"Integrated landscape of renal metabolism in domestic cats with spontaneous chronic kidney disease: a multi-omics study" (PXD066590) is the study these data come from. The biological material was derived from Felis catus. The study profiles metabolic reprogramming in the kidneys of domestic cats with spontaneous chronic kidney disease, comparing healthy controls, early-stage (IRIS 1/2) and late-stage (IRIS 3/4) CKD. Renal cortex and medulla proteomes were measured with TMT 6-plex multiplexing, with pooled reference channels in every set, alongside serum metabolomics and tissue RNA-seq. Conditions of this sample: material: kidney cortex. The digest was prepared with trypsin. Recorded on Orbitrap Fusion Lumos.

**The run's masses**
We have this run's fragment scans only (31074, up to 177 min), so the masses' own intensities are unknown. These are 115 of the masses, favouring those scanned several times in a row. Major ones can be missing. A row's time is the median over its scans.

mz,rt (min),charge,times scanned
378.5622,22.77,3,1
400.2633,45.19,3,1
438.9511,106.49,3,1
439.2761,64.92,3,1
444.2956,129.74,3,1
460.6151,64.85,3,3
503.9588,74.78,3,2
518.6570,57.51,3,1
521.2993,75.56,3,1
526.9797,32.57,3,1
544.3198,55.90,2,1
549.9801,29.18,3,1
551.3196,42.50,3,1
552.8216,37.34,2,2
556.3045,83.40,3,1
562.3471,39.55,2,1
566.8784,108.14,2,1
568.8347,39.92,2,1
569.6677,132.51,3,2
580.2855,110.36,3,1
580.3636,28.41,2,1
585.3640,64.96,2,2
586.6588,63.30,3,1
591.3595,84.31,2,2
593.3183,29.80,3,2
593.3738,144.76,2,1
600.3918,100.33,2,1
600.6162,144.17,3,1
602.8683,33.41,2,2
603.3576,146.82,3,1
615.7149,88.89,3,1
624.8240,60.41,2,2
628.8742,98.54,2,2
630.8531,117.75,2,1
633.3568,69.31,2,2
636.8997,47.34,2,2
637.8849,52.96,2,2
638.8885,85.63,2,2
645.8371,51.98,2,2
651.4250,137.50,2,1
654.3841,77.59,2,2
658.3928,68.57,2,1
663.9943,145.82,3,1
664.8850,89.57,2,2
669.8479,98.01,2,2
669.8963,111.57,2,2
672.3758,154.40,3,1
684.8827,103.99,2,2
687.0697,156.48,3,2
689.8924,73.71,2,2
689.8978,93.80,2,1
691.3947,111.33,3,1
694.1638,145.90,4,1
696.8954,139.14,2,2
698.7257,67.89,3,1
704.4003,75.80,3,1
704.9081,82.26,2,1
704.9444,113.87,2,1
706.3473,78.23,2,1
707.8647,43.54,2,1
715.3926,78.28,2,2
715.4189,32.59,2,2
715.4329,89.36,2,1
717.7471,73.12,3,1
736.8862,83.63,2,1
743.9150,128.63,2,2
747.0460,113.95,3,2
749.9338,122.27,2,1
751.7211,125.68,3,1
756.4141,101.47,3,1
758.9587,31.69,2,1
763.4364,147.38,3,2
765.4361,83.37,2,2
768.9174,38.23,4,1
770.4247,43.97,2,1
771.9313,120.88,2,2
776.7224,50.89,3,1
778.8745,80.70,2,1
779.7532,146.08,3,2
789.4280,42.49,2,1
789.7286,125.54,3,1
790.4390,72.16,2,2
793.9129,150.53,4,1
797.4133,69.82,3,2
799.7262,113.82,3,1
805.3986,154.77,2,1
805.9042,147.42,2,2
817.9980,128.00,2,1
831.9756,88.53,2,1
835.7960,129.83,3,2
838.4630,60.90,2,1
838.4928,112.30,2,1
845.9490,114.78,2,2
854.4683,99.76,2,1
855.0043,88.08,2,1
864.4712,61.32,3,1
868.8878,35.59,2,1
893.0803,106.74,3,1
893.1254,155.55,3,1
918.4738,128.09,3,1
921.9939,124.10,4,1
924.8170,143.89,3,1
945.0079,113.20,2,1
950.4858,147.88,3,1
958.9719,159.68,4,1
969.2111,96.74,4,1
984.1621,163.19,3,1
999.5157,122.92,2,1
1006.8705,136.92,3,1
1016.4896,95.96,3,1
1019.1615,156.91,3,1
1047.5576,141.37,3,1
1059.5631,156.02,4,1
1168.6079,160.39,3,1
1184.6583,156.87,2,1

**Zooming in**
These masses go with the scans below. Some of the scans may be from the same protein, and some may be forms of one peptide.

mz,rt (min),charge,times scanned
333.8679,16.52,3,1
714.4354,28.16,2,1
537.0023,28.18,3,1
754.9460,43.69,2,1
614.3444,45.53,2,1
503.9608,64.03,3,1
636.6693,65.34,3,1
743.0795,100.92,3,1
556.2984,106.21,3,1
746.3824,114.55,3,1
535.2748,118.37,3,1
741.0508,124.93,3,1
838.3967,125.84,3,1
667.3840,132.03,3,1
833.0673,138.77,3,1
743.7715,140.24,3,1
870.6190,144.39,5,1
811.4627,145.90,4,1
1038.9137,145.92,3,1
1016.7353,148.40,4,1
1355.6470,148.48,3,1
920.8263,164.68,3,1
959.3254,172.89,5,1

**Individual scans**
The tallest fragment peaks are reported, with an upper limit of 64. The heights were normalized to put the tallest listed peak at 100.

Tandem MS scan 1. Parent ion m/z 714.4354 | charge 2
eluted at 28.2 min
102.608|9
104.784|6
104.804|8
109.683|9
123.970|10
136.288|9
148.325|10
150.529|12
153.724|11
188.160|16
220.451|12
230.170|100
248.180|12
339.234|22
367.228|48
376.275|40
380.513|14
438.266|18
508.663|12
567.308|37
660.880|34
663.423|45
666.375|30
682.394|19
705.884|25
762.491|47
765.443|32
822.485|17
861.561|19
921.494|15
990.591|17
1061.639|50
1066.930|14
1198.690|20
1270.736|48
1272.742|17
Proposed peptides: {"(+229.16)-HAEVVSSIK(+229.16)": "near certain, 99%"}
Protein: Na(+)/H(+) exchange regulatory cofactor NHE-RF (NHERF2, A0ABI7W9A5)
Assignments:
230.170 → tag ion
339.234 → a1
367.228 → b1
376.275 → y1
438.266 → b2
567.308 → b3
663.423 → y4
666.375 → b4
762.491 → y5
765.443 → b5
861.561 → y6
921.494 → b7-H2O
1061.639 → y8

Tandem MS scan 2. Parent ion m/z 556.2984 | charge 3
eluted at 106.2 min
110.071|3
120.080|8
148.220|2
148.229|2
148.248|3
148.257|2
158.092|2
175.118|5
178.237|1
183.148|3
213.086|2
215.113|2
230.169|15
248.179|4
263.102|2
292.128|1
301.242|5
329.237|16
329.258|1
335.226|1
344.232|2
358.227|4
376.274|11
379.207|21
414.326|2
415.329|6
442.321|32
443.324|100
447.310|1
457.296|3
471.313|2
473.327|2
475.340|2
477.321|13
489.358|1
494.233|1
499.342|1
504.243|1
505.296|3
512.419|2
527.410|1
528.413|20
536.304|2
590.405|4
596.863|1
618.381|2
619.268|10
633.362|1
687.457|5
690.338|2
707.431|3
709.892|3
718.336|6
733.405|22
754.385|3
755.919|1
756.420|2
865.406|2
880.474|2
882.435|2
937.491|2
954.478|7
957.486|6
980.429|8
Proposed peptides: {"(+229.16)-NC(+57.02)DVFDPITK(+229.16)": "near certain, 99%"}
Protein: BTB domain-containing protein (IVNS1ABP, A0ABI7WKX3)
Assignments:
120.080 → F immonium
230.169 → tag ion
335.226 → y4-H2O^2+
344.232 → y4^2+
376.274 → y1
477.321 → y2
504.243 → b2
590.405 → y3
619.268 → b3
687.457 → y4
690.338 → a4
718.336 → b4
865.406 → b5
980.429 → b6
Further peaks fit a co-eluting peptide: (+229.16)-QFLDFGR [z=2] - y1 175.118, y3 379.207, y4 494.233, b2 505.296, b3 618.381, b4 733.405, y6 754.385, b5 880.474, b6 937.491

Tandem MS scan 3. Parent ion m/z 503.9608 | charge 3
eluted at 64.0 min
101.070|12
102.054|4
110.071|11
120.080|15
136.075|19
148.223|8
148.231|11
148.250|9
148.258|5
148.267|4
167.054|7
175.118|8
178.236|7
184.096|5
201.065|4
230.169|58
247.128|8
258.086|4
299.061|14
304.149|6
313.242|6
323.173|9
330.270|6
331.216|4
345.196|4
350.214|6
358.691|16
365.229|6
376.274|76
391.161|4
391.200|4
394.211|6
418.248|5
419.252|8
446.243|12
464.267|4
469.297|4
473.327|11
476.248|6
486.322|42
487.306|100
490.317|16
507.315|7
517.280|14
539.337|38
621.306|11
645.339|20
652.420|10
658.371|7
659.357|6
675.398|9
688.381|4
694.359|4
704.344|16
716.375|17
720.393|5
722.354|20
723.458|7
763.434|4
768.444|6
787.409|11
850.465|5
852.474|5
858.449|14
Proposed peptides: {"(+229.16)-TN(+0.98)AQAAALYK(+229.16)": "near certain, 99%"}
Protein: Gelsolin-like domain-containing protein (CAPG, A0ABI7W0S4)
Assignments:
101.070 → Q immonium
136.075 → Y immonium
230.169 → tag ion
331.216 → b1
376.274 → y1
418.248 → a2
446.243 → b2
517.280 → b3
539.337 → y2
645.339 → b4
652.420 → y3
688.381 → a5
716.375 → b5
723.458 → y4
787.409 → b6
858.449 → b7

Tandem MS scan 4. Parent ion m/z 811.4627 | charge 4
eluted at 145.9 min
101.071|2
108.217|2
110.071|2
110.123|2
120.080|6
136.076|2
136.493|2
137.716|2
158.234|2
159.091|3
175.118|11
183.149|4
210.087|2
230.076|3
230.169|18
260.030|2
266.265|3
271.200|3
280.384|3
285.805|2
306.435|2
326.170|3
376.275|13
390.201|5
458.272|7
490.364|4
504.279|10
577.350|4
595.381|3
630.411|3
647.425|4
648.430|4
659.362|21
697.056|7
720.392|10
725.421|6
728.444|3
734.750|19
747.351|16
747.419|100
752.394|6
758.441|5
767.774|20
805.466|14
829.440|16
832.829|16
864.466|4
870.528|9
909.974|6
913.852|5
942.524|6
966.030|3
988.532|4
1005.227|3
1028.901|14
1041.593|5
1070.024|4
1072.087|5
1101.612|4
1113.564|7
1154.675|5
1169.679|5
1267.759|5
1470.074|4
Proposed peptides: {"(+229.16)-C(+57.02)LEN(+0.98)GNLK(+229.16)DK(+229.16)DILVLPLDLTDR": "very likely, 85%"}
Protein: Dehydrogenase/reductase 7 (DHRS7, A0ABI7ZD10)
Assignments:
175.118 → y1
230.169 → tag ion
326.170 → int PLD
390.201 → b1
504.279 → y4
659.362 → b11^3+
697.056 → b12^3+
734.750 → b13^3+
747.351 → b4
752.394 → b9^2+
767.774 → b14^3+
805.466 → b15^3+
829.440 → y7
832.829 → y18^3+
870.528 → y13^2+
913.852 → b18^3+
942.524 → y8
988.532 → b11^2+
1041.593 → y9
1101.612 → b13^2+
1154.675 → y10
1267.759 → y11

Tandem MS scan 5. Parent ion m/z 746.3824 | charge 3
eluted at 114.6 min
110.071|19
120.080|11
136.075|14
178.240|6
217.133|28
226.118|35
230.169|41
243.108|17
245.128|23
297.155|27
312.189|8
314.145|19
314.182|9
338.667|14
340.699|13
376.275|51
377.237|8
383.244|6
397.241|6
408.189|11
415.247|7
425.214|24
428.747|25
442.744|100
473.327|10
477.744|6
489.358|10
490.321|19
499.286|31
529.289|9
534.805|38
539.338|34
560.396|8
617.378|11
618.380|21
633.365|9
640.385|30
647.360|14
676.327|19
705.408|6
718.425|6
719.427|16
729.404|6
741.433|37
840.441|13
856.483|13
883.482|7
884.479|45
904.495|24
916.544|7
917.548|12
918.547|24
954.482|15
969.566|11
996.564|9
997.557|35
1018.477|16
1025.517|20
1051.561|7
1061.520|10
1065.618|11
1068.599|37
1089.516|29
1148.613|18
Proposed peptides: {"(+229.16)-GQNM(+15.99)LDGGAPFYTTYK(+229.16)": "near certain, 99%"}
Protein: Alpha-methylacyl-CoA racemase (SLC45A2, A0ABI7Y157)
Assignments:
120.080 → F immonium
136.075 → Y immonium
226.118 → int GAP
230.169 → tag ion
376.275 → y1
397.241 → b2-H2O
408.189 → int PFY
415.247 → b2
529.289 → b3
539.338 → y2
640.385 → y3
676.327 → b4
741.433 → y4
840.441 → b6-CH4SO
904.495 → y5
954.482 → b8-CH4SO
1018.477 → b8
1025.517 → b9-CH4SO
1051.561 → y6
1061.520 → a9
1089.516 → b9
1148.613 → y7

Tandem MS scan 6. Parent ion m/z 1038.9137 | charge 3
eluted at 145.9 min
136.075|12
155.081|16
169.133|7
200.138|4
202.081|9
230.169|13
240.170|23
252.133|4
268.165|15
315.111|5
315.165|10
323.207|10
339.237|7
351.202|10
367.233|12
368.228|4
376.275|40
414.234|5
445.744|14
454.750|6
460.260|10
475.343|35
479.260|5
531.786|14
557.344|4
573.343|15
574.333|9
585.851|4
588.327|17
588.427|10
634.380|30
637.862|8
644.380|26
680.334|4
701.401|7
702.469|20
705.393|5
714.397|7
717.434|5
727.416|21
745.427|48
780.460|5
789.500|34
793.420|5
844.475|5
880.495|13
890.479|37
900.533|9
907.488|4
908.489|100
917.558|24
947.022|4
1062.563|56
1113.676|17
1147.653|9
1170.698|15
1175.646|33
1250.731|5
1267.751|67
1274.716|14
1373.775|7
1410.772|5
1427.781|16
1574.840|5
Proposed peptides: {"(+229.16)-TELATYPGIVVSNIC(+57.02)PGPVQSNIVK(+229.16)": "near certain, 99%"}
Protein: Dehydrogenase/reductase 7 (DHRS7, A0ABI7ZD10)
Assignments:
136.075 → Y immonium
155.081 → int PG
202.081 → int SN
230.169 → tag ion
252.133 → int PGP
268.165 → int PGI
315.111 → int C(+57.02)PG
315.165 → int SNI
351.202 → int PGPV
367.233 → int PGIV
376.275 → y1
414.234 → int VSNI
460.260 → b2
475.343 → y2
479.260 → int PGPVQ
557.344 → y8^2+
573.343 → b3
585.851 → y9^2+
588.427 → y3
634.380 → y10^2+
644.380 → b4
702.469 → y4
705.393 → y11-H2O^2+
714.397 → y11^2+
717.434 → a5
727.416 → b5-H2O
745.427 → b5
789.500 → y5
880.495 → a6
890.479 → b6-H2O
900.533 → y6-NH3
908.489 → b6
917.558 → y6
1062.563 → b8
1113.676 → y8
1147.653 → a9
1170.698 → y9
1175.646 → b9
1250.731 → y10-NH3
1267.751 → y10
1274.716 → b10
1373.775 → b11
1427.781 → y11

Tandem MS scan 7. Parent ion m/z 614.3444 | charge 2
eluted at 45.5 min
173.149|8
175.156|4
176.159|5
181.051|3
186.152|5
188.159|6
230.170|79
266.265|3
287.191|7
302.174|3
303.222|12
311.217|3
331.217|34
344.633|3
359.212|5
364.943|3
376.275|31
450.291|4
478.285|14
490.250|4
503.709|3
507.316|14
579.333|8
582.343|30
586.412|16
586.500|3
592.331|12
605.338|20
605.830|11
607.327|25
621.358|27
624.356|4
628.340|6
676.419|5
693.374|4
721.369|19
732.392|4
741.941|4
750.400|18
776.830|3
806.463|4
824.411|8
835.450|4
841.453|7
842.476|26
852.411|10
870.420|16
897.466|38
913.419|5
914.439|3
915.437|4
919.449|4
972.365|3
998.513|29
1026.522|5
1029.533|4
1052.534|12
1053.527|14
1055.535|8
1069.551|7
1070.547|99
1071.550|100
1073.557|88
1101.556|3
Proposed peptides: unidentified

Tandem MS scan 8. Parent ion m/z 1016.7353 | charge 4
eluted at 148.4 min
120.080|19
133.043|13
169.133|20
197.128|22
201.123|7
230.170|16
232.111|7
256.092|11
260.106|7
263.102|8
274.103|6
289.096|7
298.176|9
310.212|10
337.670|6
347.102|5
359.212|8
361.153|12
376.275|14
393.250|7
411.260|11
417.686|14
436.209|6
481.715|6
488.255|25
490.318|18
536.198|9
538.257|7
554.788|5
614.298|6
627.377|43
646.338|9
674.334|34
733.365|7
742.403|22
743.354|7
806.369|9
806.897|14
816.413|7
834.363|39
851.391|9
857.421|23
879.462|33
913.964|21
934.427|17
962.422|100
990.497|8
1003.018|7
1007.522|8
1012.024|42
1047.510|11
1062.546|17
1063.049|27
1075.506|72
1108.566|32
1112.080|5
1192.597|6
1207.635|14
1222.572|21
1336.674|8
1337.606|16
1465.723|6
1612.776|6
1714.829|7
Proposed peptides: {"(+229.16)-EEWC(+57.02)QIFDGTDAC(+57.02)VTPVLTFEEVTQHDHNK(+229.16)": "near certain, 99%"}
Protein: Alpha-methylacyl-CoA racemase (SLC45A2, A0ABI7Y157)
Assignments:
120.080 → F immonium
133.043 → C(cam) immonium
169.133 → int PV-CO
197.128 → int PV
201.123 → int VT
230.170 → tag ion
232.111 → int C(+57.02)V-CO
256.092 → int DGT-H2O
260.106 → int C(+57.02)V
263.102 → int FD
274.103 → int DGT
289.096 → int C(+57.02)Q
298.176 → int VTP
310.212 → int PVL
347.102 → int DAC(+57.02)
359.212 → b1
361.153 → int C(+57.02)VT
376.275 → y1
411.260 → int TPVL
488.255 → b2
490.318 → y2
554.788 → y7^2+
627.377 → y3
646.338 → a3
674.334 → b3
733.365 → y10^2+
742.403 → y4
806.369 → a4
806.897 → y11^2+
834.363 → b4
857.421 → y12^2+
879.462 → y5
913.964 → y13^2+
934.427 → a5
962.422 → b5
990.497 → y6-NH3
1003.018 → y15-H2O^2+
1007.522 → y6
1012.024 → y15^2+
1047.510 → a6
1062.546 → y16^2+
1063.049 → y16^2+ M+1
1075.506 → b6
1108.566 → y7
1112.080 → y17^2+
1207.635 → y8
1222.572 → b7
1336.674 → y9
1337.606 → b8
1465.723 → y10
1612.776 → y11

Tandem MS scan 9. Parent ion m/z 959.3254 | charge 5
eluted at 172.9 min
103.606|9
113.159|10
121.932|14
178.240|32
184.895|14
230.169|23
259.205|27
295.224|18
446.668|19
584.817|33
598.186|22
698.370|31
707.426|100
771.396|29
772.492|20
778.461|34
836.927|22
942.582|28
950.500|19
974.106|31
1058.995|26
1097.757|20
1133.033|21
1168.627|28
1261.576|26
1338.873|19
Proposed peptides: {"(+229.16)-QFAAIHAEAPEFMEM(+15.99)SVEQEILVTGIK(+229.16)VVDLLAPYAK(+229.16) as its M+1 isotope": "long shot, 35%", "(+229.16)-QFAAIHAEAPEFM(+15.99)EMSVEQEILVTGIK(+229.16)VVDLLAPYAK(+229.16) as its M+1 isotope": "long shot, 25%"}
Same sequence; the site is what is uncertain.
Protein: ATP synthase subunit beta (ATP5F1B, A0ABI7XJT4), if the peptide is right
Assignments (top candidate):
230.169 → tag ion
584.817 → b9^2+
707.426 → y4
771.396 → b12^2+
778.461 → y5
836.927 → b13^2+
1058.995 → b17-H2O^2+
1168.627 → b9

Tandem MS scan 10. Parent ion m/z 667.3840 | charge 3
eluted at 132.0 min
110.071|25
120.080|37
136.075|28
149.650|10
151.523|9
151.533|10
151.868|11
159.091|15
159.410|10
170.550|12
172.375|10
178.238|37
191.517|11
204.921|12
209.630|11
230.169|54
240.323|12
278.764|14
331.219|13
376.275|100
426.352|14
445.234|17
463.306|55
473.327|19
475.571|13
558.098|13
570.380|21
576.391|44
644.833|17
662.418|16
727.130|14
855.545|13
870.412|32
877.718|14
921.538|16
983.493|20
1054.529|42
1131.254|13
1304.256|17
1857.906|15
Proposed peptides: {"VAGHDINYLALSGILSK(+229.16)": "very likely, 90%"}
Protein: Alpha-methylacyl-CoA racemase (SLC45A2, A0ABI7Y157)
Assignments:
110.071 → H immonium
136.075 → Y immonium
230.169 → tag ion
376.275 → y1
463.306 → y2
576.391 → y3
870.412 → b8
983.493 → b9
1054.529 → b10

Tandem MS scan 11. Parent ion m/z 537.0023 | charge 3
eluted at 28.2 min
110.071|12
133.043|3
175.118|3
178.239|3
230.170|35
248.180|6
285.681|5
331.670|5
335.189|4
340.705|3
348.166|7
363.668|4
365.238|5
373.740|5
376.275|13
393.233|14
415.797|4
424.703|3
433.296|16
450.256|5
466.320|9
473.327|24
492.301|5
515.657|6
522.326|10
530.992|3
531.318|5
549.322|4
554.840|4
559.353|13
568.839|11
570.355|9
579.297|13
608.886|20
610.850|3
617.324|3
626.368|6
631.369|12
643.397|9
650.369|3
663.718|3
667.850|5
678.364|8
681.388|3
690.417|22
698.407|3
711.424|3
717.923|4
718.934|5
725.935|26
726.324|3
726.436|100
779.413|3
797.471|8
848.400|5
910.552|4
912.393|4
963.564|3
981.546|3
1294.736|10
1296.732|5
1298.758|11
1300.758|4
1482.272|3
Proposed peptides: {"(+229.16)-YVGETK(+229.16)PK(+229.16)": "near certain, 99%"}
Protein: Deoxynucleoside triphosphate triphosphohydrolase SAMHD1 (SAMHD1, M3WHZ0)
Assignments:
230.170 → tag ion
365.238 → a1
376.275 → y1
393.233 → b1
415.797 → y3^2+
466.320 → y4^2+
473.327 → y2
492.301 → b2
522.326 → y5-NH3^2+
549.322 → b3
559.353 → y6^2+
568.839 → b6^2+
608.886 → y7^2+
650.369 → a4
678.364 → b4
779.413 → b5

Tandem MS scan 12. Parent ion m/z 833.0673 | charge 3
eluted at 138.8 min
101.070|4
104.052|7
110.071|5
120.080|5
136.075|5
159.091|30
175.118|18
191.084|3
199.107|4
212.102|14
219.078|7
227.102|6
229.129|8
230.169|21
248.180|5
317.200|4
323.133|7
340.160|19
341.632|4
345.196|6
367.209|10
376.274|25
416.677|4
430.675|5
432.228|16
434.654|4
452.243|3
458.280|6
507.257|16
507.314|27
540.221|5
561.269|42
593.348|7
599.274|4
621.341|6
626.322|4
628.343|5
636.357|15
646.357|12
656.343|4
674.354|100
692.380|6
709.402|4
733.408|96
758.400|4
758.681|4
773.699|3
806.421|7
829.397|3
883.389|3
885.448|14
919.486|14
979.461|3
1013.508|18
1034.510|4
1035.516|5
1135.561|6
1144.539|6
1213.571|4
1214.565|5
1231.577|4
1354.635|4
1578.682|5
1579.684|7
Proposed peptides: {"(+229.16)-SDELPNQMSMTDWPEMK(+229.16)": "near certain, 99%"}
Protein: Alpha-methylacyl-CoA racemase (SLC45A2, A0ABI7Y157)
Assignments:
101.070 → Q immonium
104.052 → M immonium
159.091 → W immonium
191.084 → int MS-CO
199.107 → int PE-CO
212.102 → int PN
219.078 → int MS
227.102 → int PE
230.169 → tag ion
317.200 → b1
340.160 → int PNQ
367.209 → y4^2+
376.274 → y1
432.228 → b2
507.314 → y2
561.269 → b3
636.357 → y3
646.357 → a4
656.343 → b4-H2O
674.354 → b4
733.408 → y4
885.448 → b6
919.486 → y5
1013.508 → b7
1034.510 → y6
1035.516 → y6 M+1
1135.561 → y7
1144.539 → b8
1213.571 → b9-H2O
1214.565 → b9-H2O M+1
1231.577 → b9
1578.682 → b12
1579.684 → b12 M+1

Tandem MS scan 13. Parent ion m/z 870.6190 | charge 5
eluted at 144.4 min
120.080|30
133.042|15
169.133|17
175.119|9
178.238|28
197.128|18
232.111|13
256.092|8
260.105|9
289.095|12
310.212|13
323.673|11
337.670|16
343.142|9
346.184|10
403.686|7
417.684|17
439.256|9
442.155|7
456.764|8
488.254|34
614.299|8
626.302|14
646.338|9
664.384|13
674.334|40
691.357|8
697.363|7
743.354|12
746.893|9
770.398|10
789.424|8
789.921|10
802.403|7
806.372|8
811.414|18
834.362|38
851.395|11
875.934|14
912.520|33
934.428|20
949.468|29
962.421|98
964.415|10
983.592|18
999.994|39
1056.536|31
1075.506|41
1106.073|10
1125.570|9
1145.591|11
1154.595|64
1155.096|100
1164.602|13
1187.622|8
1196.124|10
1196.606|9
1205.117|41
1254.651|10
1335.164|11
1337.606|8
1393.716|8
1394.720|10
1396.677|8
Against scan 8, this peptide measures about 285.15 Da heavier. The peaks in common include that scan's b2, b3, b4, b5, b6 and b8. Moved by the same mass, divided by the ion's charge: that scan's y3 to 912.520 (y5 here), y5 to 1164.602 (y7 here), y7 to 1393.716 (y9 here), y7^2+ to 697.363 (y9^2+ here), y10^2+ to 875.934 (y12^2+ here).
Proposed peptides: {"(+229.16)-EEWC(+57.02)QIFDGTDAC(+57.02)VTPVLTFEEVTQHDHNK(+229.16)ER": "near certain, 99%"}
Protein: Alpha-methylacyl-CoA racemase (SLC45A2, A0ABI7Y157)
Assignments:
120.080 → F immonium
133.042 → C(cam) immonium
169.133 → int PV-CO
175.119 → y1
197.128 → int PV
232.111 → int C(+57.02)V-CO
260.105 → int C(+57.02)V
289.095 → int C(+57.02)Q
310.212 → int PVL
456.764 → y5^2+
488.254 → b2
646.338 → a3
674.334 → b3
697.363 → y9^2+
746.893 → y10^2+
802.403 → y11-H2O^2+
806.372 → a4
811.414 → y11^2+
834.362 → b4
875.934 → y12^2+
912.520 → y5
934.428 → a5
949.468 → y13^2+
962.421 → b5
999.994 → y14^2+
1056.536 → y15^2+
1075.506 → b6
1106.073 → y16^2+
1145.591 → y17-H2O^2+
1154.595 → y17^2+
1155.096 → y17^2+ M+1
1164.602 → y7
1196.124 → y18-H2O^2+
1196.606 → y18-NH3^2+
1205.117 → y18^2+
1254.651 → y19^2+
1337.606 → b8
1393.716 → y9
1394.720 → y9 M+1

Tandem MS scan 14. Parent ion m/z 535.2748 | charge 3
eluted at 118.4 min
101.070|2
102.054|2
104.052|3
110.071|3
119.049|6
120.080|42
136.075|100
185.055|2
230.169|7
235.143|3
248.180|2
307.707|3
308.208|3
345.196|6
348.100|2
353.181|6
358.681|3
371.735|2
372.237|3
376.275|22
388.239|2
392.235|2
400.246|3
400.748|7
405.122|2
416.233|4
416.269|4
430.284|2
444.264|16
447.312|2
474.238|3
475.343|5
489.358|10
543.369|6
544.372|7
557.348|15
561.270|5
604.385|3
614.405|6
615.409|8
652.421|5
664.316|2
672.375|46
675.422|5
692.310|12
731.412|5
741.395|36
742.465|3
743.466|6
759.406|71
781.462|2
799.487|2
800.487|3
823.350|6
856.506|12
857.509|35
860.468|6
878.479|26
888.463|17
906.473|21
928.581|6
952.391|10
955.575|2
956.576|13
Proposed peptides: {"(+229.16)-EDSMMEYLK(+229.16)": "very likely, 95%"}
Protein: FERM domain-containing protein (RDX, A0ABI7XKC6)
Assignments:
102.054 → E immonium
104.052 → M immonium
136.075 → Y immonium
230.169 → tag ion
376.275 → y1
474.238 → b2
489.358 → y2
561.270 → b3
652.421 → y3
664.316 → a4
692.310 → b4
781.462 → y4
823.350 → b5
952.391 → b6

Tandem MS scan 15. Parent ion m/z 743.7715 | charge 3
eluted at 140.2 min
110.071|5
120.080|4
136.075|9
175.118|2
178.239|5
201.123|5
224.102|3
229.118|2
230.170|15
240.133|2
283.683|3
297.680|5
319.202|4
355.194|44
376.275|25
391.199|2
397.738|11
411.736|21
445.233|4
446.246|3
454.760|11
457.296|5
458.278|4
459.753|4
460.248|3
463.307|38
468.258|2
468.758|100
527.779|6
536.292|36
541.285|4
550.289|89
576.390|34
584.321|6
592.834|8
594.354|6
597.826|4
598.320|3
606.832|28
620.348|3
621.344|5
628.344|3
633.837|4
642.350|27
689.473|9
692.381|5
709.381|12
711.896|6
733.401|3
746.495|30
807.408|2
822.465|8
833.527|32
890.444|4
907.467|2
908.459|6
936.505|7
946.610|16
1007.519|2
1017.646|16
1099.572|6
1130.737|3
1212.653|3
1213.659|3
Against scan 10, the neutral mass is about 229.16 Da heavier. Shared peaks include that scan's y1, y2 and y3. Moved by the same mass: scan 10's b8 to 1099.572, b9 to 1212.653.
Proposed peptides: {"(+229.16)-VAGHDINYLALSGILSK(+229.16)": "near certain, 99%"}
Protein: Alpha-methylacyl-CoA racemase (SLC45A2, A0ABI7Y157)
Assignments:
110.071 → H immonium
136.075 → Y immonium
201.123 → int LS
229.118 → int DI
230.170 → tag ion
297.680 → b4^2+
355.194 → b5^2+
376.275 → y1
391.199 → int INY
411.736 → b6^2+
457.296 → b3
459.753 → b7-H2O^2+
460.248 → b7-NH3^2+
463.307 → y2
468.758 → b7^2+
541.285 → b8-H2O^2+
550.289 → b8^2+
576.390 → y3
594.354 → b4
597.826 → b9-H2O^2+
598.320 → b9-NH3^2+
606.832 → b9^2+
633.837 → b10-NH3^2+
642.350 → b10^2+
689.473 → y4
709.381 → b5
733.401 → b12-H2O^2+
746.495 → y5
822.465 → b6
833.527 → y6
936.505 → b7
946.610 → y7
1017.646 → y8
1099.572 → b8
1130.737 → y9
1212.653 → b9
1213.659 → b9 M+1

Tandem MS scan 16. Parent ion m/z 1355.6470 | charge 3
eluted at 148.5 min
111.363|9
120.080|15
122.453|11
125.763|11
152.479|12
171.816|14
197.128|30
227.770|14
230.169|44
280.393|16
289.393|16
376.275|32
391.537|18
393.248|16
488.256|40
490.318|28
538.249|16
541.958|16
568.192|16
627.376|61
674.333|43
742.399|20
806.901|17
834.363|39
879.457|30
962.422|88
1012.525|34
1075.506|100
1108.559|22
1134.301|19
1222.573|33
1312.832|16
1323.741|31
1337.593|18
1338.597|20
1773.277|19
Proposed peptides: {"(+229.16)-EEWC(+57.02)QIFDGTDAC(+57.02)VTPVLTFEEVTQHDHNK(+229.16) as its M+1 isotope": "very likely, 90%"}
Protein: Alpha-methylacyl-CoA racemase (SLC45A2, A0ABI7Y157)
Assignments:
120.080 → F immonium
197.128 → int PV
230.169 → tag ion
376.275 → y1
488.256 → b2
490.318 → y2
627.376 → y3
674.333 → b3
742.399 → y4
806.901 → y11^2+
834.363 → b4
879.457 → y5
962.422 → b5
1075.506 → b6
1108.559 → y7
1222.573 → b7
1337.593 → b8
1338.597 → b8 M+1

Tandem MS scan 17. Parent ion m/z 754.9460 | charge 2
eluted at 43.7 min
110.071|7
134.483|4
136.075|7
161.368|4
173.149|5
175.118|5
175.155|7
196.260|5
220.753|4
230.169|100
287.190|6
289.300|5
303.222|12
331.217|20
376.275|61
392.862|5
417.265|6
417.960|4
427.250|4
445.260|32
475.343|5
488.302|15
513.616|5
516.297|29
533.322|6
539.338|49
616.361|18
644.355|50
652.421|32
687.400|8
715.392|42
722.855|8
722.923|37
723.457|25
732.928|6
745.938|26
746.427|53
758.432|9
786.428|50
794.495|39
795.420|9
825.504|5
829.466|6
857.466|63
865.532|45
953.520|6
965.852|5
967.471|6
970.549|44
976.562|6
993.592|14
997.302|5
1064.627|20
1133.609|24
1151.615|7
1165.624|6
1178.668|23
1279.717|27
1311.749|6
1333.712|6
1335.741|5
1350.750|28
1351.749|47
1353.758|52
Compared with scan 3, this peptide measures about 0.98 Da lighter. The peaks in common include that scan's b1, y1, y2, y3 and y4. Shifted by that mass: that scan's b2 to 445.260, b3 to 516.297, b4 to 644.355, b5 to 715.392, b6 to 786.428.
Proposed peptides: {"(+229.16)-TNAQAAALYK(+229.16)": "near certain, 99%"}
Protein: Gelsolin-like domain-containing protein (CAPG, A0ABI7W0S4)
Assignments:
136.075 → Y immonium
230.169 → tag ion
303.222 → a1
331.217 → b1
376.275 → y1
417.265 → a2
427.250 → b2-H2O
445.260 → b2
488.302 → a3
516.297 → b3
539.338 → y2
616.361 → a4
644.355 → b4
652.421 → y3
687.400 → a5
715.392 → b5
723.457 → y4
745.938 → p-H2O^2+
746.427 → p-NH3^2+
758.432 → a6
786.428 → b6
794.495 → y5
829.466 → a7
857.466 → b7
865.532 → y6
953.520 → b8-NH3
970.549 → b8
976.562 → y7-NH3
993.592 → y7
1064.627 → y8
1133.609 → b9
1178.668 → y9

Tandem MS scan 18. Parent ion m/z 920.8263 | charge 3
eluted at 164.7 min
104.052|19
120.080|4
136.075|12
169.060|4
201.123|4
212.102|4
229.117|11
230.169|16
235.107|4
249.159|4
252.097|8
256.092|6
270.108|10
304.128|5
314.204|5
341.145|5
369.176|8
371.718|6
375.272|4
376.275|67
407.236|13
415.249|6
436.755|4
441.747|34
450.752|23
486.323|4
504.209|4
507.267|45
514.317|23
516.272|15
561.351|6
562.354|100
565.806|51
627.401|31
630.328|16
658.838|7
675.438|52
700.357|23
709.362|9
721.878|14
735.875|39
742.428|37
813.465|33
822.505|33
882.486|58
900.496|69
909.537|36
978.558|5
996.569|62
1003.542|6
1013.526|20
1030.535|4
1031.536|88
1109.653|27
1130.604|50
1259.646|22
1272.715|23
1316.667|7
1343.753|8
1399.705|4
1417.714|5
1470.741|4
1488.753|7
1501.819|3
Proposed peptides: {"(+229.16)-GQVIDASMVEGTAYLSSFLWK(+229.16)": "near certain, 99%"}
Protein: Alpha-methylacyl-CoA racemase (SLC45A2, A0ABI7Y157)
Assignments:
104.052 → M immonium
120.080 → F immonium
136.075 → Y immonium
201.123 → int LS
229.117 → int ID
230.169 → tag ion
235.107 → int AY
376.275 → y1
415.249 → b2
486.323 → a3
514.317 → b3
562.354 → y2
627.401 → b4
675.438 → y3
742.428 → b5
813.465 → b6
822.505 → y4
882.486 → b7-H2O
900.496 → b7
909.537 → y5
978.558 → y6-H2O
996.569 → y6
1003.542 → a8
1013.526 → b8-H2O
1031.536 → b8
1109.653 → y7
1130.604 → b9
1259.646 → b10
1272.715 → y8
1316.667 → b11
1343.753 → y9
1399.705 → b12-H2O
1417.714 → b12
1470.741 → b13-H2O
1488.753 → b13
1501.819 → y11

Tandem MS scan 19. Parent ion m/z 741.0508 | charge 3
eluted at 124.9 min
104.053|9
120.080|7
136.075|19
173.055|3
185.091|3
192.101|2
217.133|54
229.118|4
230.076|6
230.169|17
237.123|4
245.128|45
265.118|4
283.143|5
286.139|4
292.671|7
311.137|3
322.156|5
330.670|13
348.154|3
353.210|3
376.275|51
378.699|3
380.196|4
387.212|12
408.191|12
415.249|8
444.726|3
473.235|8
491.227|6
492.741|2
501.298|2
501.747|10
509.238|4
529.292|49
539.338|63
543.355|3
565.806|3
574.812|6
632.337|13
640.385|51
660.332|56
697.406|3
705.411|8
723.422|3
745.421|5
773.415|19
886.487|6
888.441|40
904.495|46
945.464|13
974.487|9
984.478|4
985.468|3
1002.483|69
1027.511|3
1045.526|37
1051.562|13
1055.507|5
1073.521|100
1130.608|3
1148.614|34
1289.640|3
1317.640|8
Compared with scan 5, the neutral mass is about 15.99 Da lighter. Recurring here: scan 5's b2, b3, y1, y2, y3, y5, y6 and y7. Shifted by that mass: scan 5's b4 to 660.332, b8 to 1002.483, b9 to 1073.521.
Proposed peptides: {"(+229.16)-GQNMLDGGAPFYTTYK(+229.16)": "near certain, 99%"}
Protein: Alpha-methylacyl-CoA racemase (SLC45A2, A0ABI7Y157)
Assignments:
104.053 → M immonium
120.080 → F immonium
136.075 → Y immonium
173.055 → int DG
217.133 → int PF-CO
229.118 → int LD
230.076 → int DGG
230.169 → tag ion
237.123 → int YT-CO
245.128 → int PF
265.118 → int YT
283.143 → int FY-CO
286.139 → int LDG
311.137 → int FY
376.275 → y1
408.191 → int PFY
415.249 → b2
501.298 → a3
509.238 → int PFYT
529.292 → b3
539.338 → y2
565.806 → y7-H2O^2+
574.812 → y7^2+
632.337 → a4
640.385 → y3
660.332 → b4
723.422 → y4-H2O
745.421 → a5
773.415 → b5
886.487 → y5-H2O
888.441 → b6
904.495 → y5
945.464 → b7
974.487 → a8
984.478 → b8-H2O
1002.483 → b8
1045.526 → a9
1051.562 → y6
1055.507 → b9-H2O
1073.521 → b9
1130.608 → y7-H2O
1148.614 → y7
1289.640 → a11
1317.640 → b11

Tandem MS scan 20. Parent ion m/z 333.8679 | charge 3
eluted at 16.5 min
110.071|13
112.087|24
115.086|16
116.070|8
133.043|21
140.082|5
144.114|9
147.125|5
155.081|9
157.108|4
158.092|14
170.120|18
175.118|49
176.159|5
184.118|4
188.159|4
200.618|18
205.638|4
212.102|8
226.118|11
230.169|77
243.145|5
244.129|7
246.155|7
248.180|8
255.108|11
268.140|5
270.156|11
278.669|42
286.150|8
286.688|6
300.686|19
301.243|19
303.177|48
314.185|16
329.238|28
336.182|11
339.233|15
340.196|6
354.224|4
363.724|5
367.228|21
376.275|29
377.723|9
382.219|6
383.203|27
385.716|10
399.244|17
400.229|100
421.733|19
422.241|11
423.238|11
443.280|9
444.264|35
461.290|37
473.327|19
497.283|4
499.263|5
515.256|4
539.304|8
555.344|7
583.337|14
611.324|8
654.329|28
Proposed peptides: {"(+229.16)-VDRPGAR": "near certain, 99%"}
Protein: Alpha-methylacyl-CoA racemase (SLC45A2, A0ABI7Y157)
Assignments:
112.087 → R-NH3 immonium
155.081 → int PG
157.108 → y1-H2O
158.092 → y1-NH3
175.118 → y1
200.618 → y4^2+
226.118 → int PGA
230.169 → tag ion
246.155 → y2
270.156 → y5-NH3^2+
278.669 → y5^2+
286.150 → y3-NH3
300.686 → b3^2+
301.243 → a1
303.177 → y3
329.238 → b1
336.182 → y6^2+
377.723 → b5^2+
382.219 → y4-H2O
383.203 → y4-NH3
400.229 → y4
444.264 → b2
539.304 → y5-NH3
583.337 → b3-NH3
654.329 → y6-NH3

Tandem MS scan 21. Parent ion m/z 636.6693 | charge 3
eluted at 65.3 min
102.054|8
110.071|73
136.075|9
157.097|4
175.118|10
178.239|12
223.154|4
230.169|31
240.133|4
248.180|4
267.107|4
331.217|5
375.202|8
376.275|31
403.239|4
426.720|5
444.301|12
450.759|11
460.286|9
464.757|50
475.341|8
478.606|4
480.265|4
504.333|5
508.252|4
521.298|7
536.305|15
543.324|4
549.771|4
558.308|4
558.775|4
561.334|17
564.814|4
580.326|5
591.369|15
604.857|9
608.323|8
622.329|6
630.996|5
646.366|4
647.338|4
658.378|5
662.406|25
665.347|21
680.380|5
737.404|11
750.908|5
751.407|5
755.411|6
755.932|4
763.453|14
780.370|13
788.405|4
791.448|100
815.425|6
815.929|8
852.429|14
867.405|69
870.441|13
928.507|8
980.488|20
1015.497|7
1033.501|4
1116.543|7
Proposed peptides: {"(+229.16)-TIFAEHISDEC(+57.02)K(+229.16)": "near certain, 99%"}
Protein: Large ribosomal subunit protein uL3 (RPL3, A0ABI7YCV3)
Assignments:
102.054 → E immonium
110.071 → H immonium
230.169 → tag ion
267.107 → int EH
331.217 → b1
376.275 → y1
444.301 → b2
464.757 → b6^2+
521.298 → b7^2+
536.305 → y2
564.814 → b8^2+
591.369 → b3
622.329 → b9^2+
630.996 → p-NH3^3+
647.338 → y3-H2O
662.406 → b4
665.347 → y3
763.453 → a5
780.370 → y4
791.448 → b5
867.405 → y5
928.507 → b6
980.488 → y6

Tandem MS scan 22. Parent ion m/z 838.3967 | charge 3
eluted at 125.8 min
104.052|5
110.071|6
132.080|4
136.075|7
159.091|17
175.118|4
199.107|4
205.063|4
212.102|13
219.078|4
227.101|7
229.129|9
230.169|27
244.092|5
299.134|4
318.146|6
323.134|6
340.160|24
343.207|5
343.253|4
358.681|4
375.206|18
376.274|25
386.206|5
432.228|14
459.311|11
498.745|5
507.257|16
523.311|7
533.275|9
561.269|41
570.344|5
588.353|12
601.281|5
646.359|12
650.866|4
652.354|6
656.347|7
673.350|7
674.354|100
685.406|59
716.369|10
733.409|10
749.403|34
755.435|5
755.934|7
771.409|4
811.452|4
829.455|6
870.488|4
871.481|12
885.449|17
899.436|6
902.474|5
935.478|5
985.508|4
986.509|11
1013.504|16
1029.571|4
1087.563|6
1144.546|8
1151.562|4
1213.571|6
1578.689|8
Relative to scan 12, the neutral mass is about 15.99 Da heavier. The peaks in common include that scan's b2, b3, b4, b6, b7, b8, b12 and y1. Shifted by that mass, divided by the ion's charge: that scan's y2 to 523.311, y3 to 652.354, y4 to 749.403, y4^2+ to 375.206, y5 to 935.478.
Proposed peptides: {"(+229.16)-SDELPNQMSMTDWPEM(+15.99)K(+229.16)": "near certain, 99%"}
Protein: Alpha-methylacyl-CoA racemase (SLC45A2, A0ABI7Y157)
Assignments:
104.052 → M immonium
159.091 → W immonium
199.107 → int PE-CO
212.102 → int PN
219.078 → int MS
227.101 → int PE
230.169 → tag ion
340.160 → int PNQ
343.207 → y4-CH4SO^2+
375.206 → y4^2+
376.274 → y1
432.228 → b2
459.311 → y2-CH4SO
523.311 → y2
533.275 → a3
561.269 → b3
588.353 → y3-CH4SO
646.359 → a4
652.354 → y3
656.347 → b4-H2O
674.354 → b4
685.406 → y4-CH4SO
749.403 → y4
771.409 → b5
871.481 → y5-CH4SO
885.449 → b6
935.478 → y5
985.508 → a7
986.509 → y6-CH4SO
1013.504 → b7
1087.563 → y7-CH4SO
1144.546 → b8
1151.562 → y7
1213.571 → b9-H2O
1578.689 → b12

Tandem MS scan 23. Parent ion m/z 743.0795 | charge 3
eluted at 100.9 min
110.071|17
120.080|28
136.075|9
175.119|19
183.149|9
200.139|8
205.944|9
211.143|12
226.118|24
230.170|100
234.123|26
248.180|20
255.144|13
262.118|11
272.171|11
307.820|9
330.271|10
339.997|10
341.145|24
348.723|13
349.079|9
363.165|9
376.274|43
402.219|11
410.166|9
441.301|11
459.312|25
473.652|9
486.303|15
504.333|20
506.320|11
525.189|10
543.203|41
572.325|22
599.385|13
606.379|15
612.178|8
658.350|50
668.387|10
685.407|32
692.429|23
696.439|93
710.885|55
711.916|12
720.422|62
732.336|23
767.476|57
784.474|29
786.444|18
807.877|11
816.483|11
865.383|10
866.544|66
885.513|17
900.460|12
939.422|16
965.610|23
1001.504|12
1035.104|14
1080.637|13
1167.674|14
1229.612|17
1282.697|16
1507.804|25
Proposed peptides: {"NFTK(+229.16)PQDSDVVAPLITPR": "near certain, 99%"}
Protein: Deoxynucleoside triphosphate triphosphohydrolase SAMHD1 (SAMHD1, M3WHZ0)
Assignments:
120.080 → F immonium
175.119 → y1
230.170 → tag ion
234.123 → a2
255.144 → y2-NH3
262.118 → b2
272.171 → y2
341.145 → int PQD
348.723 → y6^2+
363.165 → b3
486.303 → y4
543.203 → int PQDSD
599.385 → y5
606.379 → int FTK(+229.16)
692.429 → a4
696.439 → y6
720.422 → b4
767.476 → y7
866.544 → y8
965.610 → y9
1080.637 → y10
1167.674 → y11
1282.697 → y12
1507.804 → y14

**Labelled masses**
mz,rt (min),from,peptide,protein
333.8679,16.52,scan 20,(+229.16)-VDRPGAR,SLC45A2
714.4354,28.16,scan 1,(+229.16)-HAEVVSSIK(+229.16),NHERF2
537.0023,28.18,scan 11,(+229.16)-YVGETK(+229.16)PK(+229.16),SAMHD1
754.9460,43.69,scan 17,(+229.16)-TNAQAAALYK(+229.16),CAPG
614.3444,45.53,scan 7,unassigned,-
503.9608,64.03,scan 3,(+229.16)-TN(+0.98)AQAAALYK(+229.16),CAPG
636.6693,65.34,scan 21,(+229.16)-TIFAEHISDEC(+57.02)K(+229.16),RPL3
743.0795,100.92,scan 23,NFTK(+229.16)PQDSDVVAPLITPR,SAMHD1
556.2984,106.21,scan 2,(+229.16)-NC(+57.02)DVFDPITK(+229.16),IVNS1ABP
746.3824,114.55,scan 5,(+229.16)-GQNM(+15.99)LDGGAPFYTTYK(+229.16),SLC45A2
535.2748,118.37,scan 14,(+229.16)-EDSMMEYLK(+229.16),RDX
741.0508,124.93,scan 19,(+229.16)-GQNMLDGGAPFYTTYK(+229.16),SLC45A2
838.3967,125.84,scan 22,(+229.16)-SDELPNQMSMTDWPEM(+15.99)K(+229.16),SLC45A2
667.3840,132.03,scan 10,VAGHDINYLALSGILSK(+229.16),SLC45A2
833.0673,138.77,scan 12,(+229.16)-SDELPNQMSMTDWPEMK(+229.16),SLC45A2
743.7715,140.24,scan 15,(+229.16)-VAGHDINYLALSGILSK(+229.16),SLC45A2
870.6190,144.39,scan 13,(+229.16)-EEWC(+57.02)QIFDGTDAC(+57.02)VTPVLTFEEVTQHDHNK(+229.16)ER,SLC45A2
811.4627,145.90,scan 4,(+229.16)-C(+57.02)LEN(+0.98)GNLK(+229.16)DK(+229.16)DILVLPLDLTDR,DHRS7
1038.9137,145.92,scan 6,(+229.16)-TELATYPGIVVSNIC(+57.02)PGPVQSNIVK(+229.16),DHRS7
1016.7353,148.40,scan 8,(+229.16)-EEWC(+57.02)QIFDGTDAC(+57.02)VTPVLTFEEVTQHDHNK(+229.16),SLC45A2
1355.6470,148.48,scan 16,(+229.16)-EEWC(+57.02)QIFDGTDAC(+57.02)VTPVLTFEEVTQHDHNK(+229.16) as its M+1 isotope,SLC45A2
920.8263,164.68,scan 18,(+229.16)-GQVIDASMVEGTAYLSSFLWK(+229.16),SLC45A2
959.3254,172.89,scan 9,(+229.16)-QFAAIHAEAPEFMEM(+15.99)SVEQEILVTGIK(+229.16)VVDLLAPYAK(+229.16) as its M+1 isotope (only a guess),"ATP5F1B, if the peptide is right"

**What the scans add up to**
- Scans 4 and 6: 2 peptides of Dehydrogenase/reductase 7 (DHRS7, A0ABI7ZD10). These scans cover residues 94-115 and 219-243 of its 339 residues.
- Scans 5, 8, 10, 12, 13, 15, 16, 18, 19, 20 and 22: 7 peptides of Alpha-methylacyl-CoA racemase (SLC45A2, A0ABI7Y157). These scans cover residues 34-40, 119-135, 177-197, 209-224, 252-268 and 281-312 of its 362 residues.
- Scans 11 and 23: 2 peptides of Deoxynucleoside triphosphate triphosphohydrolase SAMHD1 (SAMHD1, M3WHZ0). These scans cover residues 456-463 and 578-595 of its 627 residues.